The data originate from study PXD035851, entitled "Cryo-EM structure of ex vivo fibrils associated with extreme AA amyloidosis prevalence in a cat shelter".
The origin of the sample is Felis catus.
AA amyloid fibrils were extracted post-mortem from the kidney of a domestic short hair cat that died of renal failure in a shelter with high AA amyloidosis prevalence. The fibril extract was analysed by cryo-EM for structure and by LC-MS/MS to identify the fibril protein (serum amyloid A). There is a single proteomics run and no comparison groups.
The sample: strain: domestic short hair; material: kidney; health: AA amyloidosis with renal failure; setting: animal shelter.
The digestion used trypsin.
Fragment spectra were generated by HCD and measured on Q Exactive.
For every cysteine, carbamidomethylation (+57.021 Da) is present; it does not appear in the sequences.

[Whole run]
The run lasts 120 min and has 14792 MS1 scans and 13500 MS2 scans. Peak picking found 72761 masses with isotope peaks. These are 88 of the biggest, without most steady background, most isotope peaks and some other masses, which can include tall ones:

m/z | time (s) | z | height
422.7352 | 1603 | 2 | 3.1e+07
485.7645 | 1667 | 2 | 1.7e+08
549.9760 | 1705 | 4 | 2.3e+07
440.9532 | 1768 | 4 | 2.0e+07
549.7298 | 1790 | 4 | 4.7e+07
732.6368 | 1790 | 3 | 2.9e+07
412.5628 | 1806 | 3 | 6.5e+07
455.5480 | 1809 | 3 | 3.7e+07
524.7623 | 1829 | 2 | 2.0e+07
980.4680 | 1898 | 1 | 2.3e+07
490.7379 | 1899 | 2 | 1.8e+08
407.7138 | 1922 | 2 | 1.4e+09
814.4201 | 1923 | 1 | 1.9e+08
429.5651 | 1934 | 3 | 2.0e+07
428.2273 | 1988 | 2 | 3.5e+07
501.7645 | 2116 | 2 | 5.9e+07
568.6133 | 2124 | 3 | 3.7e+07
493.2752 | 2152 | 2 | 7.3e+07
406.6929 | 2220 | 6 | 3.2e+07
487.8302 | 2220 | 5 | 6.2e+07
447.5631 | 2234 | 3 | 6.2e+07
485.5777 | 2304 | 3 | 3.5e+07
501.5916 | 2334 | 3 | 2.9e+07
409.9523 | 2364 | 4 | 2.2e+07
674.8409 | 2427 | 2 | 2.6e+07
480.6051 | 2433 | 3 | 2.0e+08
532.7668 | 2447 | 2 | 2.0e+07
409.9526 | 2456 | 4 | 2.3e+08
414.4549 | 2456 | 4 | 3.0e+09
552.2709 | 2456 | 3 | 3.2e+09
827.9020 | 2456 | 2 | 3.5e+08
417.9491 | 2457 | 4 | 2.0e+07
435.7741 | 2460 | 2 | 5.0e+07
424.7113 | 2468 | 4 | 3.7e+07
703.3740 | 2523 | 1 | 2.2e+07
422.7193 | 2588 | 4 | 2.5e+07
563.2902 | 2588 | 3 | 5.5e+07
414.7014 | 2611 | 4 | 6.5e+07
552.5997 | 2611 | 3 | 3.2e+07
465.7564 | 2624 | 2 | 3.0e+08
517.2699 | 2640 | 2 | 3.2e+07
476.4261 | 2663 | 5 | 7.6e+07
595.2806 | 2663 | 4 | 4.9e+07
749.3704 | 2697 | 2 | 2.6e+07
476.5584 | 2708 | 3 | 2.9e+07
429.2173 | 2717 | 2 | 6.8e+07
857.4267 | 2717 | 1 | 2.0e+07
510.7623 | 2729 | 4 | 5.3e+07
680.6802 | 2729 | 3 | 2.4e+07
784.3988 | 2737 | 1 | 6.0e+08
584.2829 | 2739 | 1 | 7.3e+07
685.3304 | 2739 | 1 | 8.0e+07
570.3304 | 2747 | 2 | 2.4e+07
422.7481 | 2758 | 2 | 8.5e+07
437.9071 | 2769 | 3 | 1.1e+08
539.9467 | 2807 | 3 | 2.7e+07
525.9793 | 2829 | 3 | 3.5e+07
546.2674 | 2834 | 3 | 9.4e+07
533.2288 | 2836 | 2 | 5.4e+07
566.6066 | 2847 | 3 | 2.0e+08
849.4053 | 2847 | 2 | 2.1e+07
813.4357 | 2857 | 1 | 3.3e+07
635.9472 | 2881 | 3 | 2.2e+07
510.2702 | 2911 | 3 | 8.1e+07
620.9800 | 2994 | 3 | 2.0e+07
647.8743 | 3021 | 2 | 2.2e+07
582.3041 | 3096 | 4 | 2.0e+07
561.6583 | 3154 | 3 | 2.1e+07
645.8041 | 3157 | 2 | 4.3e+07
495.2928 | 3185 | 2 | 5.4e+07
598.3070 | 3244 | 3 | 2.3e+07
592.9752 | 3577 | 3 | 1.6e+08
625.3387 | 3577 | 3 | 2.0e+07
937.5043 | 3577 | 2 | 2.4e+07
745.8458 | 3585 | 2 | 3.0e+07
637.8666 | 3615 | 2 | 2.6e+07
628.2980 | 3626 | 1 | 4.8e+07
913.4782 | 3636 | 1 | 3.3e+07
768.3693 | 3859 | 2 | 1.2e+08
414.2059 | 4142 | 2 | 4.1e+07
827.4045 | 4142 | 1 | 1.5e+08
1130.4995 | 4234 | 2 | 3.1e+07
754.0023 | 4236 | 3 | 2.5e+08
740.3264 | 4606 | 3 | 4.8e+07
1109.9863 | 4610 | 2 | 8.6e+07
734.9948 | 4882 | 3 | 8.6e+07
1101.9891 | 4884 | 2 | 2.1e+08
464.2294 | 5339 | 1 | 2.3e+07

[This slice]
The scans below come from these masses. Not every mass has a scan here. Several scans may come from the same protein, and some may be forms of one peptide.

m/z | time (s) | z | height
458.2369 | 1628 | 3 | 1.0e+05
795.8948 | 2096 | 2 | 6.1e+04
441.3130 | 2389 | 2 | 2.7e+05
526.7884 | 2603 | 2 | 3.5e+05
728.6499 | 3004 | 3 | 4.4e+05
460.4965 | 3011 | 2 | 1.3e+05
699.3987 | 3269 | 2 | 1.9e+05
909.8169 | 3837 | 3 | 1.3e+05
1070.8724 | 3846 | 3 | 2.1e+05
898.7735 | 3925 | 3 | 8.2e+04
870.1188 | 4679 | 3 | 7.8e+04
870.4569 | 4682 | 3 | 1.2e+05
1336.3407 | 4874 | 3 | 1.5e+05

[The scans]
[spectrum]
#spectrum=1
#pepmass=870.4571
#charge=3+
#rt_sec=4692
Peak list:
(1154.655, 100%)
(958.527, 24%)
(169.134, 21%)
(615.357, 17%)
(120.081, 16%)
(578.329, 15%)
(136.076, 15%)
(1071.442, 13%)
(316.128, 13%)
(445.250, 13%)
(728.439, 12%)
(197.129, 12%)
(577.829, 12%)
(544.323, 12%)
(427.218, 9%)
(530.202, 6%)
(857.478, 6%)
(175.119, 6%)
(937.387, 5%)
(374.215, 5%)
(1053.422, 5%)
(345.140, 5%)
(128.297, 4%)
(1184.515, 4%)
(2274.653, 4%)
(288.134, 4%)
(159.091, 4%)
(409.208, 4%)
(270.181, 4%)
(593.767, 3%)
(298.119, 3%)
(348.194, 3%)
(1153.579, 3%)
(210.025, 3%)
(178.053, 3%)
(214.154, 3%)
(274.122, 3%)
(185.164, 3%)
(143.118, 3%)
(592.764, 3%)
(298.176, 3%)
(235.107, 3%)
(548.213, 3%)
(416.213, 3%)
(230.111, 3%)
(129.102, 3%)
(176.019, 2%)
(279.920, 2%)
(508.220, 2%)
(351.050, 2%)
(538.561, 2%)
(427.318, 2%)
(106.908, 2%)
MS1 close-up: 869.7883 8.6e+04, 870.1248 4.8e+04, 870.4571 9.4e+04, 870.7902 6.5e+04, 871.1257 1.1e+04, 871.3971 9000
Explained peaks: y1 +R = 175.119; y3 +AQ = 374.215; y4 +A = 445.250; y5 +V = 544.323; y6 +A = 615.357; y7 +I = 728.439; y8 +E = 857.478; y9 +T = 958.527; y11 +PV = 1154.655; y11^2 = 577.829; b2 +TQ = 230.111; b3 +D = 345.140; b9 = 1071.442; b10 +I = 1184.515; b9-H2O = 1053.422; internal PV-CO = 169.134; internal PV = 197.129; internal GIV = 270.181; internal PVT = 298.176; internal PVTE = 427.218; Imm-F = 120.081; Imm-Y = 136.076; y11^2 iso1 = 578.329
Leading candidate: TQDVEYMFGIVGIPVTEIAVAAQR at M+2, probability 0.99
Protein: 2-hydroxyacyl-CoA lyase (HACL1, A0ABI7ZXF7)

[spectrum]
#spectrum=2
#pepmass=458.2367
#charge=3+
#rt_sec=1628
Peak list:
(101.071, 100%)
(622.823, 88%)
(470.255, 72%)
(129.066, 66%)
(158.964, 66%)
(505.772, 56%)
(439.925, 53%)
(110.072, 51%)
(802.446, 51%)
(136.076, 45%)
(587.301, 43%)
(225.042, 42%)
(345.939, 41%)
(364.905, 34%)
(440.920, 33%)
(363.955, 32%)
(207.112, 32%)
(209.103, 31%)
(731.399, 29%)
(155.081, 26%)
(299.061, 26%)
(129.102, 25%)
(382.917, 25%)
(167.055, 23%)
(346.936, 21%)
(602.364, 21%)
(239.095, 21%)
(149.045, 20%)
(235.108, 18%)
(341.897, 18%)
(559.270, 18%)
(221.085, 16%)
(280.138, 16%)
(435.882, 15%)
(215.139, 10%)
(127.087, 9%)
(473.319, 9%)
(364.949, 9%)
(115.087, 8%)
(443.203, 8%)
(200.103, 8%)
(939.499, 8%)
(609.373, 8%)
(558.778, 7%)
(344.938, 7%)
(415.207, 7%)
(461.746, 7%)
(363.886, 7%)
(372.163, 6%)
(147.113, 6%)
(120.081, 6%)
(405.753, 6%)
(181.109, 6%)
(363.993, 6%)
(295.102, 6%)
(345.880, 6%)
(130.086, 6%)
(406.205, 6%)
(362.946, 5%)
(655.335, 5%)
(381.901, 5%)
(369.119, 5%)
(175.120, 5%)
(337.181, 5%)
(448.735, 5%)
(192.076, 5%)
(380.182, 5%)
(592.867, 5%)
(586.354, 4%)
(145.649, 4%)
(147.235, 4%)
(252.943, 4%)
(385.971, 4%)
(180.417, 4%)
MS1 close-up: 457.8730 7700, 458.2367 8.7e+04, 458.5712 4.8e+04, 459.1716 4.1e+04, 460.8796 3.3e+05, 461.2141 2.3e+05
Explained peaks: y1 +K = 147.113; y4 +GIR = 473.319; y5 +E = 602.364; y6 +E = 731.399; y7 +A = 802.446; y8 +H = 939.499; y8^2 = 470.255; y9^2 +A = 505.772; y10^2 +Y = 587.301; y11^2 +A = 622.823; b2 +GA = 129.066; b3 +A = 200.103; y1-H2O = 129.102; y1-NH3 = 130.086; a2 = 101.071; internal AH-CO = 181.109; internal AY-CO = 207.112; internal AH = 209.103; internal AY = 235.108; internal AHA = 280.138; internal AYAH = 443.203; Imm-H = 110.072; Imm-Y = 136.076
Leading candidate: GAAYAHAEEGIRK, probability 0.99
Protein: 2-hydroxyacyl-CoA lyase (HACL1, A0ABI7ZXF7)

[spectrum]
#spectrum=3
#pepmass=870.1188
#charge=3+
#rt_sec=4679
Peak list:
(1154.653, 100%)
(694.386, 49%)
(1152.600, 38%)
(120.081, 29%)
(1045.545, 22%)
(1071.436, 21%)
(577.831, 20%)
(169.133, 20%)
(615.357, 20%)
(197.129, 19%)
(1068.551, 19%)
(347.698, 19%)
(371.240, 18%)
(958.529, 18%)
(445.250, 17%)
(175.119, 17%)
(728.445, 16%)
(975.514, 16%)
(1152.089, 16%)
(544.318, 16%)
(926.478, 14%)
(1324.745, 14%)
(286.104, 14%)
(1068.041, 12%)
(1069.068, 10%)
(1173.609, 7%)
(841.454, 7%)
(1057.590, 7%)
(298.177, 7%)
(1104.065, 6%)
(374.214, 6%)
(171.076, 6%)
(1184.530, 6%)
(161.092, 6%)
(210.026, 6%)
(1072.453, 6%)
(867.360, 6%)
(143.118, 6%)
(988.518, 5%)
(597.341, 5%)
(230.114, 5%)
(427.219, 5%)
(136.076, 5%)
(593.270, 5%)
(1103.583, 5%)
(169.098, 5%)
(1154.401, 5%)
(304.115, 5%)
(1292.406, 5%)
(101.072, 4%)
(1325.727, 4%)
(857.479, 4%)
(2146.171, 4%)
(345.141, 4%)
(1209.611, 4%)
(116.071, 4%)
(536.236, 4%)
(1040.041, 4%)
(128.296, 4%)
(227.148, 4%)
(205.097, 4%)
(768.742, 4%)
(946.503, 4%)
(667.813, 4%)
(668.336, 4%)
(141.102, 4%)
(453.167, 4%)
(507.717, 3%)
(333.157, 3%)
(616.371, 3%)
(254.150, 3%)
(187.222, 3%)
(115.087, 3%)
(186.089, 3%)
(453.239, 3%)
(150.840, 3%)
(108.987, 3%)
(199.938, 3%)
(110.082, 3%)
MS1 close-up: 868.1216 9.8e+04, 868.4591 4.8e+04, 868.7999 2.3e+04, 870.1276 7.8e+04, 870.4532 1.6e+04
Explained peaks: y1 +R = 175.119; y3 +AQ = 374.214; y4 +A = 445.250; y5 +V = 544.318; y6 +A = 615.357; y7 +I = 728.445; y8 +E = 857.479; y9 +T = 958.529; y10 +V = 1057.590; y11 +P = 1154.653; y11^2 = 577.831; y13 +GI = 1324.745; b2 +TQ = 230.114; b3 +D = 345.141; b7 = 867.360; b9 +FG = 1071.436; b10 +I = 1184.530; y20-H2O = 2146.171; internal PV-CO = 169.133; internal PV = 197.129; internal FG = 205.097; internal PVT = 298.177; internal PVTE = 427.219; Imm-Q = 101.072; Imm-F = 120.081; Imm-Y = 136.076
Leading candidate: TQDVEYMFGIVGIPVTEIAVAAQR at M+1, probability 0.99
Protein: 2-hydroxyacyl-CoA lyase (HACL1, A0ABI7ZXF7)

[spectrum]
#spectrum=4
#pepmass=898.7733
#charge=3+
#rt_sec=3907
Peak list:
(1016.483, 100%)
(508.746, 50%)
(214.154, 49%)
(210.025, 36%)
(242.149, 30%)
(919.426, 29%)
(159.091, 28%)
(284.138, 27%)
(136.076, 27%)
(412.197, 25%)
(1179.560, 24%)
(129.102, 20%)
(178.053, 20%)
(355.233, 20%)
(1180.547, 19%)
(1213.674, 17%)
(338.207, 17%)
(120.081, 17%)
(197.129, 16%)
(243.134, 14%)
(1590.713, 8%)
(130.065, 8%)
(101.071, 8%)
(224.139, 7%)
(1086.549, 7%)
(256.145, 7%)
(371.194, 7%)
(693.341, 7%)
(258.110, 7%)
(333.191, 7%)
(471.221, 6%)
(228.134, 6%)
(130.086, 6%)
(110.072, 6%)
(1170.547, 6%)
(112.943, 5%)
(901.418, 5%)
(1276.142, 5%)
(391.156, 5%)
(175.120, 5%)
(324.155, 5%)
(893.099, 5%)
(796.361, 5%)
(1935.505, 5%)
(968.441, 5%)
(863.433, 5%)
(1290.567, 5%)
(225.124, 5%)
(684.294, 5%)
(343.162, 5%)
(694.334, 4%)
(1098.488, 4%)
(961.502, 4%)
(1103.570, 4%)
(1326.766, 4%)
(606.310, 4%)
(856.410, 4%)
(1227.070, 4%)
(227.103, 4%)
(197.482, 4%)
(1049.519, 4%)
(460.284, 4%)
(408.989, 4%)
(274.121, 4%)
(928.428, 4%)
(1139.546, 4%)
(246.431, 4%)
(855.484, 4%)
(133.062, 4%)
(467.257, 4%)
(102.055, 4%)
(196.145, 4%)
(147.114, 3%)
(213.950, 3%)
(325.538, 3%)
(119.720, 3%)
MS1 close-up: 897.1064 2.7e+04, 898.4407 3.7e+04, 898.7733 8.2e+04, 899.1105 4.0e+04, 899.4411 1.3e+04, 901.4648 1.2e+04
Explained peaks: y1 +K = 147.114; y2 +W = 333.191; y4 +SW = 606.310; y5 +S = 693.341; y7 +PE = 919.426; y8 +P = 1016.483; y8^2 = 508.746; y9 +Y = 1179.560; y12 +PWQ = 1590.713; b2 +QL = 242.149; b3 +L = 355.233; b9 = 1103.570; y1-H2O = 129.102; y1-NH3 = 130.086; y7-H2O = 901.418; y10-NH3 = 1290.567; b2-H2O = 224.139; b2-NH3 = 225.124; b3-NH3 = 338.207; b4-NH3 = 467.257; b7-H2O = 856.410; b9-NH3 = 1086.549; a1 = 101.071; a2 = 214.154; internal PE = 227.103; internal LE = 243.134; internal PW-CO = 256.145; internal EQ = 258.110; internal SW = 274.121; internal PW = 284.138; internal PPE = 324.155; internal LEQ = 371.194; internal PWQ = 412.197; internal PPESSW = 684.294; Imm-E = 102.055; Imm-F = 120.081; Imm-Y = 136.076; Imm-W = 159.091
Leading candidate: QLLEQFDKTPWQYPPESSWWK at M+1, probability 0.60 or QLLEQFDKTPWQ[Deamidated]YPPESSWWK, probability 0.35
A deamidated peptide is hard to tell from a heavier isotope of the unmodified one.
Protein: 2-hydroxyacyl-CoA lyase (HACL1, A0ABI7ZXF7)

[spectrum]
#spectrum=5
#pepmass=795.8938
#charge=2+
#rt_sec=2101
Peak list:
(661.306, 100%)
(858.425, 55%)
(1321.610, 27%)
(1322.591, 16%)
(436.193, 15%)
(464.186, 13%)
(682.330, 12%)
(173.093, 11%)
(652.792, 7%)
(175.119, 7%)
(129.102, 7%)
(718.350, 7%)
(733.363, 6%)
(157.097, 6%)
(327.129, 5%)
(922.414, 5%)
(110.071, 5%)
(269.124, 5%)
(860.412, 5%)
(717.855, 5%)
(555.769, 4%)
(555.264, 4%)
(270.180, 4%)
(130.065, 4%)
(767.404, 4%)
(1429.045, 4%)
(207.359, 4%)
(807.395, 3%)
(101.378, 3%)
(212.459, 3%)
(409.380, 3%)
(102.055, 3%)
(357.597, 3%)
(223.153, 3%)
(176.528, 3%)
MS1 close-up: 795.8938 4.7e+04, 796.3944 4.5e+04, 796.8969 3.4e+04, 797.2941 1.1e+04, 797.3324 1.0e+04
Explained peaks: y1 +R = 175.119; y8 = 858.425; y10^2 +NH = 555.264; y12 +PD = 1321.610; y12^2 = 661.306; y13^2 +I = 717.855; b2 +GV = 157.097; b3 +I = 270.180; b7 = 733.363; y12-NH3^2 = 652.792; a2 = 129.102; internal PDN = 327.129; internal PDNH = 464.186; Imm-H = 110.071; y10^2 iso1 = 555.769; y13^2 iso1 = 718.350
Leading candidate: GVIPDNHPNCVAAAR, probability 0.90
Protein: 2-hydroxyacyl-CoA lyase (HACL1, A0ABI7ZXF7)

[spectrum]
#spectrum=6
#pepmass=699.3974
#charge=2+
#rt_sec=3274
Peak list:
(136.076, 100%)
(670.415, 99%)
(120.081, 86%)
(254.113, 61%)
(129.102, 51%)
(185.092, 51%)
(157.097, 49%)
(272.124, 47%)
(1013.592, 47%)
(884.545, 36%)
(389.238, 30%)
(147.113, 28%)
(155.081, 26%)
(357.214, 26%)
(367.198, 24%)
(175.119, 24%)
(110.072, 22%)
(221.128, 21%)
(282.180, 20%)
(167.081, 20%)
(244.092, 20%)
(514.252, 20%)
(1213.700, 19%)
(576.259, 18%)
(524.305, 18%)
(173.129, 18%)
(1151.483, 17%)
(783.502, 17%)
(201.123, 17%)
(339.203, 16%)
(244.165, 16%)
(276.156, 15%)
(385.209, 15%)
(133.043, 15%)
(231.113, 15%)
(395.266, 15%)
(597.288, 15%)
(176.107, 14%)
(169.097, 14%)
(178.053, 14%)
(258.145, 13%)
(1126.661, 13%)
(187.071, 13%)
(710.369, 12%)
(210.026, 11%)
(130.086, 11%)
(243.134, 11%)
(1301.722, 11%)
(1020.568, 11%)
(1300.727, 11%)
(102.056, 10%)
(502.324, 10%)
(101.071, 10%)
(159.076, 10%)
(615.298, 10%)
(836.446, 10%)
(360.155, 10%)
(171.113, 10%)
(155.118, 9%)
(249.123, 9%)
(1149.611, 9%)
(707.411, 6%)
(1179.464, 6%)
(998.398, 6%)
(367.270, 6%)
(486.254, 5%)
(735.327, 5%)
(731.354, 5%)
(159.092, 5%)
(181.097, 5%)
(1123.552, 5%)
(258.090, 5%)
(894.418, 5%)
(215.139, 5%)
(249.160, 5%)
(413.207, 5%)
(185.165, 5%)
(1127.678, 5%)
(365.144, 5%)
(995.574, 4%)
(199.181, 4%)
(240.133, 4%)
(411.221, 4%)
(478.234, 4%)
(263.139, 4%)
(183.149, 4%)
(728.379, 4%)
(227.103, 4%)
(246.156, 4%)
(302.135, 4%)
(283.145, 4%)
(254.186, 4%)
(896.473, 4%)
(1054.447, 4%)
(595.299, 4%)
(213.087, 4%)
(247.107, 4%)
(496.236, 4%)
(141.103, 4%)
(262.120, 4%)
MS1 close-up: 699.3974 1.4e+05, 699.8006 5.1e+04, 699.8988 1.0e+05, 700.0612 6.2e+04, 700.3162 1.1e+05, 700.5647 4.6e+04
Explained peaks: y1 +K = 147.113; y2 +E = 276.156; y3 +I = 389.238; y4 +I = 502.324; y6 +PA = 670.415; y7 +I = 783.502; y8 +T = 884.545; y9 +E = 1013.592; y10 +I = 1126.661; y11 +S = 1213.700; y12 +S = 1300.727; b2 +PS = 185.092; b3 +S = 272.124; b4 +I = 385.209; b5 +E = 514.252; b6 +T = 615.298; b7 +I = 728.379; b9 +PA = 896.473; y1-H2O = 129.102; y1-NH3 = 130.086; y2-H2O = 258.145; y9-H2O = 995.574; b2-H2O = 167.081; b3-H2O = 254.113; b4-H2O = 367.198; b5-H2O = 496.236; b6-H2O = 597.288; b7-H2O = 710.369; a2 = 157.097; a4 = 357.214; a5 = 486.254; internal PA-CO = 141.103; internal PA = 169.097; internal SI-CO = 173.129; internal SI = 201.123; internal TI = 215.139; internal IE = 243.134; internal IPA = 282.180; internal IPAI = 395.266; internal PAIIE = 524.305; Imm-E = 102.056; y12 iso1 = 1301.722
Leading candidate: PSSIETIPAIIEK, probability 0.99
Protein: 2-hydroxyacyl-CoA lyase (HACL1, A0ABI7ZXF7)

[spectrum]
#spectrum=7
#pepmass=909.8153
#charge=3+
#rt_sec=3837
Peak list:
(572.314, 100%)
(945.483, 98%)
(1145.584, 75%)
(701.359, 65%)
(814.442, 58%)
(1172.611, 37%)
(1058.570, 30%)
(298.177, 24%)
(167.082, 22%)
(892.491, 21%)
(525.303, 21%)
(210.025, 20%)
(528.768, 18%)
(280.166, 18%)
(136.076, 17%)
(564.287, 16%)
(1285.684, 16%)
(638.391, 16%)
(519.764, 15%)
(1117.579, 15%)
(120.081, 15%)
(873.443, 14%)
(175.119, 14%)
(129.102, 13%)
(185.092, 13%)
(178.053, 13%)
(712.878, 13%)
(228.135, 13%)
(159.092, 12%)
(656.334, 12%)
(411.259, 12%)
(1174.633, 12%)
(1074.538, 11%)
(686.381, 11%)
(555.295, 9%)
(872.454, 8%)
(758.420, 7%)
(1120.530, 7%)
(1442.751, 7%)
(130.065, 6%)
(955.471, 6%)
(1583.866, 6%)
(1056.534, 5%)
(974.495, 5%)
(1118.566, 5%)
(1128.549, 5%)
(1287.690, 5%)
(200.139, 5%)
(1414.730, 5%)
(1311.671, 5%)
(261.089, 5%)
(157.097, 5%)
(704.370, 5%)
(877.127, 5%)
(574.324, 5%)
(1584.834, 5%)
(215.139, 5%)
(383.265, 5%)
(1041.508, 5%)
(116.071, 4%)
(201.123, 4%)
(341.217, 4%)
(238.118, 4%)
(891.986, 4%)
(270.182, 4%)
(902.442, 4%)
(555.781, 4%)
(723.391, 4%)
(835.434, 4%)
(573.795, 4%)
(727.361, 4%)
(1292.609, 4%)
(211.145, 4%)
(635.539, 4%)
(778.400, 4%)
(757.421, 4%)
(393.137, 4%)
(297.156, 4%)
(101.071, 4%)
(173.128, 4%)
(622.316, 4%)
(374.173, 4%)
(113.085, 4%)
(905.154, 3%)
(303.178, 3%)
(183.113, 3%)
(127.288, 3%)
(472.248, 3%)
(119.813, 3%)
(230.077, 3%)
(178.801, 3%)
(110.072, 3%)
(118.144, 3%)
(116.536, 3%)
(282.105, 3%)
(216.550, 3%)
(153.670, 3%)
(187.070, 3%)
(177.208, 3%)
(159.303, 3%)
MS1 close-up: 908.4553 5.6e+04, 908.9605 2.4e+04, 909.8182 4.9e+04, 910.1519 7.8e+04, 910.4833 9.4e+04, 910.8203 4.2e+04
Explained peaks: y1 +R = 175.119; y5 = 572.314; y6 +E = 701.359; y7 +I = 814.442; y8 +M = 945.483; y9 +I = 1058.570; y10 +N = 1172.611; y11 +I = 1285.684; b2 +SL = 201.123; b6 = 686.381; b7 +A = 757.421; b8 +D = 872.454; b10 +TT = 1074.538; b11 +A = 1145.584; b14 +PSL = 1442.751; b16^2 +IN = 835.434; b17^2 +I = 891.986; b2-H2O = 183.113; b5-H2O = 555.295; b9-H2O = 955.471; b10-H2O = 1056.534; b10-H2O^2 = 528.768; b11-NH3 = 1128.549; b11-H2O^2 = 564.287; b13-H2O = 1311.671; b13-H2O^2 = 656.334; b14-H2O^2 = 712.878; b21-NH3^2 = 1118.566; a2 = 173.128; a11 = 1117.579; internal PS-CO = 157.097; internal PS-H2O = 167.082; internal PS = 185.092; internal AD = 187.070; internal IN-CO = 200.139; internal IN = 228.135; internal PSL-H2O = 280.166; internal PQA = 297.156; internal PSL = 298.177; internal LIN = 341.217; internal MIE = 374.173; internal PSLI = 411.259; internal PSLIN = 525.303; internal PSLINI = 638.391; Imm-Q = 101.071
Leading candidate: SLRESLADTTAPSLINIMIEPQATR, probability 0.99
Protein: 2-hydroxyacyl-CoA lyase (HACL1, A0ABI7ZXF7)

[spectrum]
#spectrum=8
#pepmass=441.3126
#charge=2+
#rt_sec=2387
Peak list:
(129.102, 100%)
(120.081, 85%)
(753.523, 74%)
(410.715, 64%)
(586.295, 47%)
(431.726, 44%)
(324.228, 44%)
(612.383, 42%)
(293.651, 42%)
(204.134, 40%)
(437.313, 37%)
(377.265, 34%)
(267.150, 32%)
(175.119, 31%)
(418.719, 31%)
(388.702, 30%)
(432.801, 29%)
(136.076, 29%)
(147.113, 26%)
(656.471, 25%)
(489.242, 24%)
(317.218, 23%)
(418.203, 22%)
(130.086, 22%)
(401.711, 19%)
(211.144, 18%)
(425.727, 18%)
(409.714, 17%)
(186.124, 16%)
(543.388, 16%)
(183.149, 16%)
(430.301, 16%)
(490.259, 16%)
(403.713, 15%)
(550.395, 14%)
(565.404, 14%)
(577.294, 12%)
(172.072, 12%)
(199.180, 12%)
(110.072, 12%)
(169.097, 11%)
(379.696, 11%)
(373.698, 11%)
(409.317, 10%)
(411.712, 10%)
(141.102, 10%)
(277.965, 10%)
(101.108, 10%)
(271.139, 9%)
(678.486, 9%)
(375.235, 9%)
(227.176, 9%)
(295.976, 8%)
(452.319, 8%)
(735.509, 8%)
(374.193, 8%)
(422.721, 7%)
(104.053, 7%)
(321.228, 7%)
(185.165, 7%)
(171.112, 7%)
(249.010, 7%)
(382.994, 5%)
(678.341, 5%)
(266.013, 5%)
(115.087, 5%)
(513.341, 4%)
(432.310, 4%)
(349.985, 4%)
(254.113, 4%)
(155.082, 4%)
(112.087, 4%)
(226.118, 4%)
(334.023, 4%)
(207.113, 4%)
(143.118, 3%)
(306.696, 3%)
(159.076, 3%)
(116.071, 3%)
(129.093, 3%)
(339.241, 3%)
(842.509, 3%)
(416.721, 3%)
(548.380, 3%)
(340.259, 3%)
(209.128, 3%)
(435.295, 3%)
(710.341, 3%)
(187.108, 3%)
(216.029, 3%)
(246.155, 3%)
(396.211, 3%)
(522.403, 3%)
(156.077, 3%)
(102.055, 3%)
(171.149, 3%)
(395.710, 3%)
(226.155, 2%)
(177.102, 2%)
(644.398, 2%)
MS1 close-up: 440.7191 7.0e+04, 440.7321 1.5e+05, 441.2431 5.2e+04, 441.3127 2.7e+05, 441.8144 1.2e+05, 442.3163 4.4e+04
Explained peaks: y1 +K = 147.113; y2 +G = 204.134; y3 +I = 317.218; y4 +I = 430.301; y5 +L = 543.388; y6 +L = 656.471; y7 +P = 753.523; y7^2 = 377.265; b2 +KP = 226.155; b3 +L = 339.241; b4 +L = 452.319; b5 +I = 565.404; b6 +I = 678.486; b7 +G = 735.509; y1-H2O = 129.102; y1-NH3 = 130.086; y2-H2O = 186.124; y2-NH3 = 187.108; b2-NH3 = 209.128; b3-H2O = 321.228; b4-NH3 = 435.295; b5-NH3 = 548.380; a1 = 101.108; prec-H2O^2 = 432.310; prec-NH3^2 = 432.801; internal PLL = 324.228; internal LLI = 340.259; internal PLLI = 437.313; internal PLLII = 550.395
Leading candidate: KPLLIIGK, probability 0.99
Protein: 2-hydroxyacyl-CoA lyase (HACL1, A0ABI7ZXF7)

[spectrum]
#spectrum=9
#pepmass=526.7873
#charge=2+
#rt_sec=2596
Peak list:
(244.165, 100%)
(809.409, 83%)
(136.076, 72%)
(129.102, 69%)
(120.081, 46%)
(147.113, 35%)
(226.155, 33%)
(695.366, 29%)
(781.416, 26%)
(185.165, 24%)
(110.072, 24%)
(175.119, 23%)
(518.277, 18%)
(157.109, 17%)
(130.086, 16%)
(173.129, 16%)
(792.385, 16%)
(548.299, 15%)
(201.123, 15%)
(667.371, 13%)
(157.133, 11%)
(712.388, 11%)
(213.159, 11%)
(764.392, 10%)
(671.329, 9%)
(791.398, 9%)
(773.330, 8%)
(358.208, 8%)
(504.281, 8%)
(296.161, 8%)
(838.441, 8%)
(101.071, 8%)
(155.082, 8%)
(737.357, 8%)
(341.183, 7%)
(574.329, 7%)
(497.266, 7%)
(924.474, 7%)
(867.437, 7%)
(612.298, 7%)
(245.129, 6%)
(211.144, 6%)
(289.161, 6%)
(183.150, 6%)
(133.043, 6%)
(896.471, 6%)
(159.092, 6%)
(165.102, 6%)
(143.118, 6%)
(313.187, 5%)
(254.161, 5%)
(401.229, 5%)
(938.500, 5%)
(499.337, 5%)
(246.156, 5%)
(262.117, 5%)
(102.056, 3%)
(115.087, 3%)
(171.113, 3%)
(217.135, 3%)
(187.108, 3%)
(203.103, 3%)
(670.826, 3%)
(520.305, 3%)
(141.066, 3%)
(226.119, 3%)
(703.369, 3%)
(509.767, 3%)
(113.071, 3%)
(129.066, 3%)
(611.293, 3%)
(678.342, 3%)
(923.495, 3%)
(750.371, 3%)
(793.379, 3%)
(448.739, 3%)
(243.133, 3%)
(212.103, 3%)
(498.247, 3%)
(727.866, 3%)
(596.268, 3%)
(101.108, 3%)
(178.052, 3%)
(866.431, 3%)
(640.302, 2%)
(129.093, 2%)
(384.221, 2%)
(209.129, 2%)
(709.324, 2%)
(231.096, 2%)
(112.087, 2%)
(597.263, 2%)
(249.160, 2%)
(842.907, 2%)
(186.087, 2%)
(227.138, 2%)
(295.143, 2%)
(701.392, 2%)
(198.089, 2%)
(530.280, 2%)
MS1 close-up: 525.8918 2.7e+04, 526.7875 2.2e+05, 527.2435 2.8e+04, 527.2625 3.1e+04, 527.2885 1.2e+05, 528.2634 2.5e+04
Explained peaks: y1 +K = 147.113; y2 +P = 244.165; y3 +N = 358.208; y7 = 896.471; y7^2 = 448.739; b2 +RP = 254.161; b3 +F = 401.229; b4 +F = 548.299; b5 +F = 695.366; b6 +N = 809.409; y1-H2O = 129.102; y1-NH3 = 130.086; y2-H2O = 226.155; y2-NH3 = 227.138; y3-NH3 = 341.183; b5-NH3 = 678.342; b6-H2O = 791.398; b6-NH3 = 792.385; a4 = 520.305; a5 = 667.371; a6 = 781.416; prec-NH3^2 = 518.277; Imm-K = 101.108; Imm-R-NH3 = 112.087; Imm-F = 120.081
Leading candidate: RPFFFNPK, probability 0.99
Protein: Clusterin (CLU, A0ABI7ZKA1)

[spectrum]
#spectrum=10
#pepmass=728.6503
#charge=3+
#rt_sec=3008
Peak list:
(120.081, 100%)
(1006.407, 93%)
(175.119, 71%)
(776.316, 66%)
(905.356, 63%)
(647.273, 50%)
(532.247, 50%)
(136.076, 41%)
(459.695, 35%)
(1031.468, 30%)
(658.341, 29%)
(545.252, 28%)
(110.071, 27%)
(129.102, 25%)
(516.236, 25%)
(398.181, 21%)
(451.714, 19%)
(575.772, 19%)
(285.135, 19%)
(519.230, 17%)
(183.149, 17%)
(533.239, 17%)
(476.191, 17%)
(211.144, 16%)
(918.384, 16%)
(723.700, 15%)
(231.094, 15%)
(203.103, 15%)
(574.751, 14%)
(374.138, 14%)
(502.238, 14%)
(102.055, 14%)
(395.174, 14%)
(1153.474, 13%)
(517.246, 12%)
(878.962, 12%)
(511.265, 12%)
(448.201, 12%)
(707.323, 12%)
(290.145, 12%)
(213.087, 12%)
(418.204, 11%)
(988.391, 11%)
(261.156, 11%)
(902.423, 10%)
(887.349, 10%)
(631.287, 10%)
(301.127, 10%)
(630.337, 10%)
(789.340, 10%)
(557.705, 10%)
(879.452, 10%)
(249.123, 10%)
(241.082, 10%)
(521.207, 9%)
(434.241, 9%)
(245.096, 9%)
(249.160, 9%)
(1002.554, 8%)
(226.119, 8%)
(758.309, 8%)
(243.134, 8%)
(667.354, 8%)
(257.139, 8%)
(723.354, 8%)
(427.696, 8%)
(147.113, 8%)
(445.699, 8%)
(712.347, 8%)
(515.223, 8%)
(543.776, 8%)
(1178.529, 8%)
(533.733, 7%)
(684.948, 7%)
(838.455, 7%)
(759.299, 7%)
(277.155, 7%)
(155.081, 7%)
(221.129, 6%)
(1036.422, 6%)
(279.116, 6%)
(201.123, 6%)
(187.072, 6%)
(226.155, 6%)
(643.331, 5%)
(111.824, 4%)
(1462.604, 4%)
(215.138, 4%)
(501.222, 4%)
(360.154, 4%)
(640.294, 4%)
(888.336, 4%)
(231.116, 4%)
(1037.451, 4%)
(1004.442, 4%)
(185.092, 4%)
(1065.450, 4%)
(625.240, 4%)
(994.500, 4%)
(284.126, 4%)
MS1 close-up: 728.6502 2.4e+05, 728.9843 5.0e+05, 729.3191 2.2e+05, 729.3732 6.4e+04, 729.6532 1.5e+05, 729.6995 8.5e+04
Explained peaks: y1 +R = 175.119; y2 +D = 290.145; y3 +Q = 418.204; y4 +N = 532.247; y5 +D = 647.273; y6 +E = 776.316; y7 +E = 905.356; y8 +T = 1006.407; y9 +F = 1153.474; b2 +IP = 211.144; b4 +YH = 511.265; b5 +F = 658.341; b7 +PM[Oxidation] = 902.423; b7^2 = 451.714; b8 +E = 1031.468; b8^2 = 516.236; b9 +F = 1178.529; b10^2 +T = 640.294; y4-NH3 = 515.223; y6-H2O = 758.309; y7-H2O = 887.349; y7-NH3 = 888.336; y8-H2O = 988.391; y12-CH4SO = 1462.604; b10-H2O^2 = 631.287; a2 = 183.149; a5 = 630.337; internal FT-CO = 221.129; internal PM[Oxidation] = 245.096; internal FT = 249.123; internal HF-CO = 257.139; internal HF = 285.135; internal YH = 301.127; internal PM[Oxidation]E = 374.138; internal PYH = 398.181; internal YHF = 448.201; internal FPM[Oxidation]E = 521.207; internal PYHF = 545.252; internal PYHFPM[Oxidation] = 789.340; Imm-E = 102.055; Imm-H = 110.071; Imm-F = 120.081; Imm-Y = 136.076
Leading candidate: IPYHFPM[Oxidation]EFTEEDNQDR, probability 0.99
Protein: Clusterin (CLU, A0ABI7ZKA1)

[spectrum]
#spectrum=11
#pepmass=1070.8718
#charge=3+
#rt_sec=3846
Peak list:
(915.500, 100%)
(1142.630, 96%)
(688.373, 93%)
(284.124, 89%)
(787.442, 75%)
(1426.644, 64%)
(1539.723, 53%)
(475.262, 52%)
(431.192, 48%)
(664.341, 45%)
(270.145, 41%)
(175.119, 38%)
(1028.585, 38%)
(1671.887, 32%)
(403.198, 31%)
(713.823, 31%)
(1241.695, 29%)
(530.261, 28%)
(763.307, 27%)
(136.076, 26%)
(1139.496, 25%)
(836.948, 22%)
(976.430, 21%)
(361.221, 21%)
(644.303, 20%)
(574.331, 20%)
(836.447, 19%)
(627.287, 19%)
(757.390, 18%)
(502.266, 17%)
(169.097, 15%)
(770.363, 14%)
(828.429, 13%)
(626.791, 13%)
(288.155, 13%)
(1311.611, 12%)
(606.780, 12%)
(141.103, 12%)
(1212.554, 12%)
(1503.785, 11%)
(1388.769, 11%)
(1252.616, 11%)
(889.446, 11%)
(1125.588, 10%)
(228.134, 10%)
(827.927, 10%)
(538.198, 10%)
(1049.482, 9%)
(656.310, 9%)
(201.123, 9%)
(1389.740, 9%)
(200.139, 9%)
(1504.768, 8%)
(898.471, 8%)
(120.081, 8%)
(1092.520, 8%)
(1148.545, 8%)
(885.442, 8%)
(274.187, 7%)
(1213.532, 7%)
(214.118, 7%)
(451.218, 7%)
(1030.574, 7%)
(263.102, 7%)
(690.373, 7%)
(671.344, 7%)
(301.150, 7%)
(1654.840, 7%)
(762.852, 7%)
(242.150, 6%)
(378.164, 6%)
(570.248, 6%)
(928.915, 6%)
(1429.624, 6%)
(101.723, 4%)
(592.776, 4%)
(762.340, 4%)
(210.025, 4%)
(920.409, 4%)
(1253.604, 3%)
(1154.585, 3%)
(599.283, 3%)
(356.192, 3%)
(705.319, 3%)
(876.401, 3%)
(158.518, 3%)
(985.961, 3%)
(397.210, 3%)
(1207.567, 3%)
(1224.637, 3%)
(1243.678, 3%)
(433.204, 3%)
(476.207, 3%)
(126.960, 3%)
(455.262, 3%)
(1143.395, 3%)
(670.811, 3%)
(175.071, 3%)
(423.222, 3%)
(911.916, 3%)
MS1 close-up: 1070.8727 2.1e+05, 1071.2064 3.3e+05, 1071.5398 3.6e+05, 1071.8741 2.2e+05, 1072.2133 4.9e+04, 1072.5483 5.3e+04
Explained peaks: y1 +R = 175.119; y2 +V = 274.187; y3 +S = 361.221; y4 +N = 475.262; y5 +V = 574.331; y6 +N = 688.373; y7 +V = 787.442; y8 +Q = 915.500; y9 +L = 1028.585; y10 +N = 1142.630; y11 +V = 1241.695; y12 +F = 1388.769; y13 +D = 1503.785; y15 +PA = 1671.887; y15^2 = 836.447; b2 +SS = 175.071; b3 +I = 288.155; b4 +Y = 451.218; b6 +GR = 664.341; b9 +PGA = 889.446; b10 +C = 1049.482; b11 +Y = 1212.554; b11^2 = 606.780; b12 +V = 1311.611; b12^2 = 656.310; b13 +D = 1426.644; b13^2 = 713.823; b14 +I = 1539.723; b14^2 = 770.363; b17^2 +PAD = 911.916; b21^2 = 1148.545; y6-NH3 = 671.344; y8-NH3 = 898.471; y10-NH3 = 1125.588; y15-NH3 = 1654.840; y15-NH3^2 = 827.927; b3-H2O = 270.145; b4-H2O = 433.204; b13-NH3^2 = 705.319; b23-NH3^2 = 1253.604; a4 = 423.222; internal PA-CO = 141.103; internal PA = 169.097; internal NL-CO = 200.139; internal SI = 201.123; internal VN = 214.118; internal NL = 228.134; internal LQ = 242.150; internal DF = 263.102; internal PAD = 284.124; internal VNS = 301.150; internal NLQ = 356.192; internal YVD = 378.164; internal DIPA = 397.210; internal PADF = 431.192; internal VNLQ = 455.262; internal PADFV = 530.261; internal CYVD = 538.198; internal PADFVN = 644.303; Imm-F = 120.081; Imm-Y = 136.076; y15-NH3^2 iso1 = 828.429; y15^2 iso1 = 836.948
Leading candidate: SSIYGRPGACYVDIPADFVNLQVNVNSVR, probability 0.99
Protein: 2-hydroxyacyl-CoA lyase (HACL1, A0ABI7ZXF7)

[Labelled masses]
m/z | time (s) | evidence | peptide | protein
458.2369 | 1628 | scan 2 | GAAYAHAEEGIRK | HACL1
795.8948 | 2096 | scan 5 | GVIPDNHPNCVAAAR | HACL1
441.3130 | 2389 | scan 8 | KPLLIIGK | HACL1
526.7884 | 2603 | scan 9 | RPFFFNPK | CLU
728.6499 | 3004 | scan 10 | IPYHFPM[Oxidation]EFTEEDNQDR | CLU
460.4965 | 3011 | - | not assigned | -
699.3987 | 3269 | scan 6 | PSSIETIPAIIEK | HACL1
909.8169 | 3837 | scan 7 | SLRESLADTTAPSLINIMIEPQATR | HACL1
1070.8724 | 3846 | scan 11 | SSIYGRPGACYVDIPADFVNLQVNVNSVR | HACL1
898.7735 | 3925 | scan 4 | QLLEQFDKTPWQYPPESSWWK at M+1 (uncertain) | HACL1
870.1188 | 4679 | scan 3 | TQDVEYMFGIVGIPVTEIAVAAQR at M+1 | HACL1
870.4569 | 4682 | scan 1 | TQDVEYMFGIVGIPVTEIAVAAQR at M+2 | HACL1
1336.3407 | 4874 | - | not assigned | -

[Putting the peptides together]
- Scans 1, 2, 3, 4, 5, 6, 7, 8 and 11: 8 peptides of 2-hydroxyacyl-CoA lyase (HACL1, A0ABI7ZXF7). These scans cover residues 29-52, 144-156, 160-188, 218-238, 255-269, 334-354 and 544-568 of its 626 residues.
- Scans 9 and 10: 2 peptides of Clusterin (CLU, A0ABI7ZKA1). These scans cover residues 225-232 and 275-291 of its 458 residues.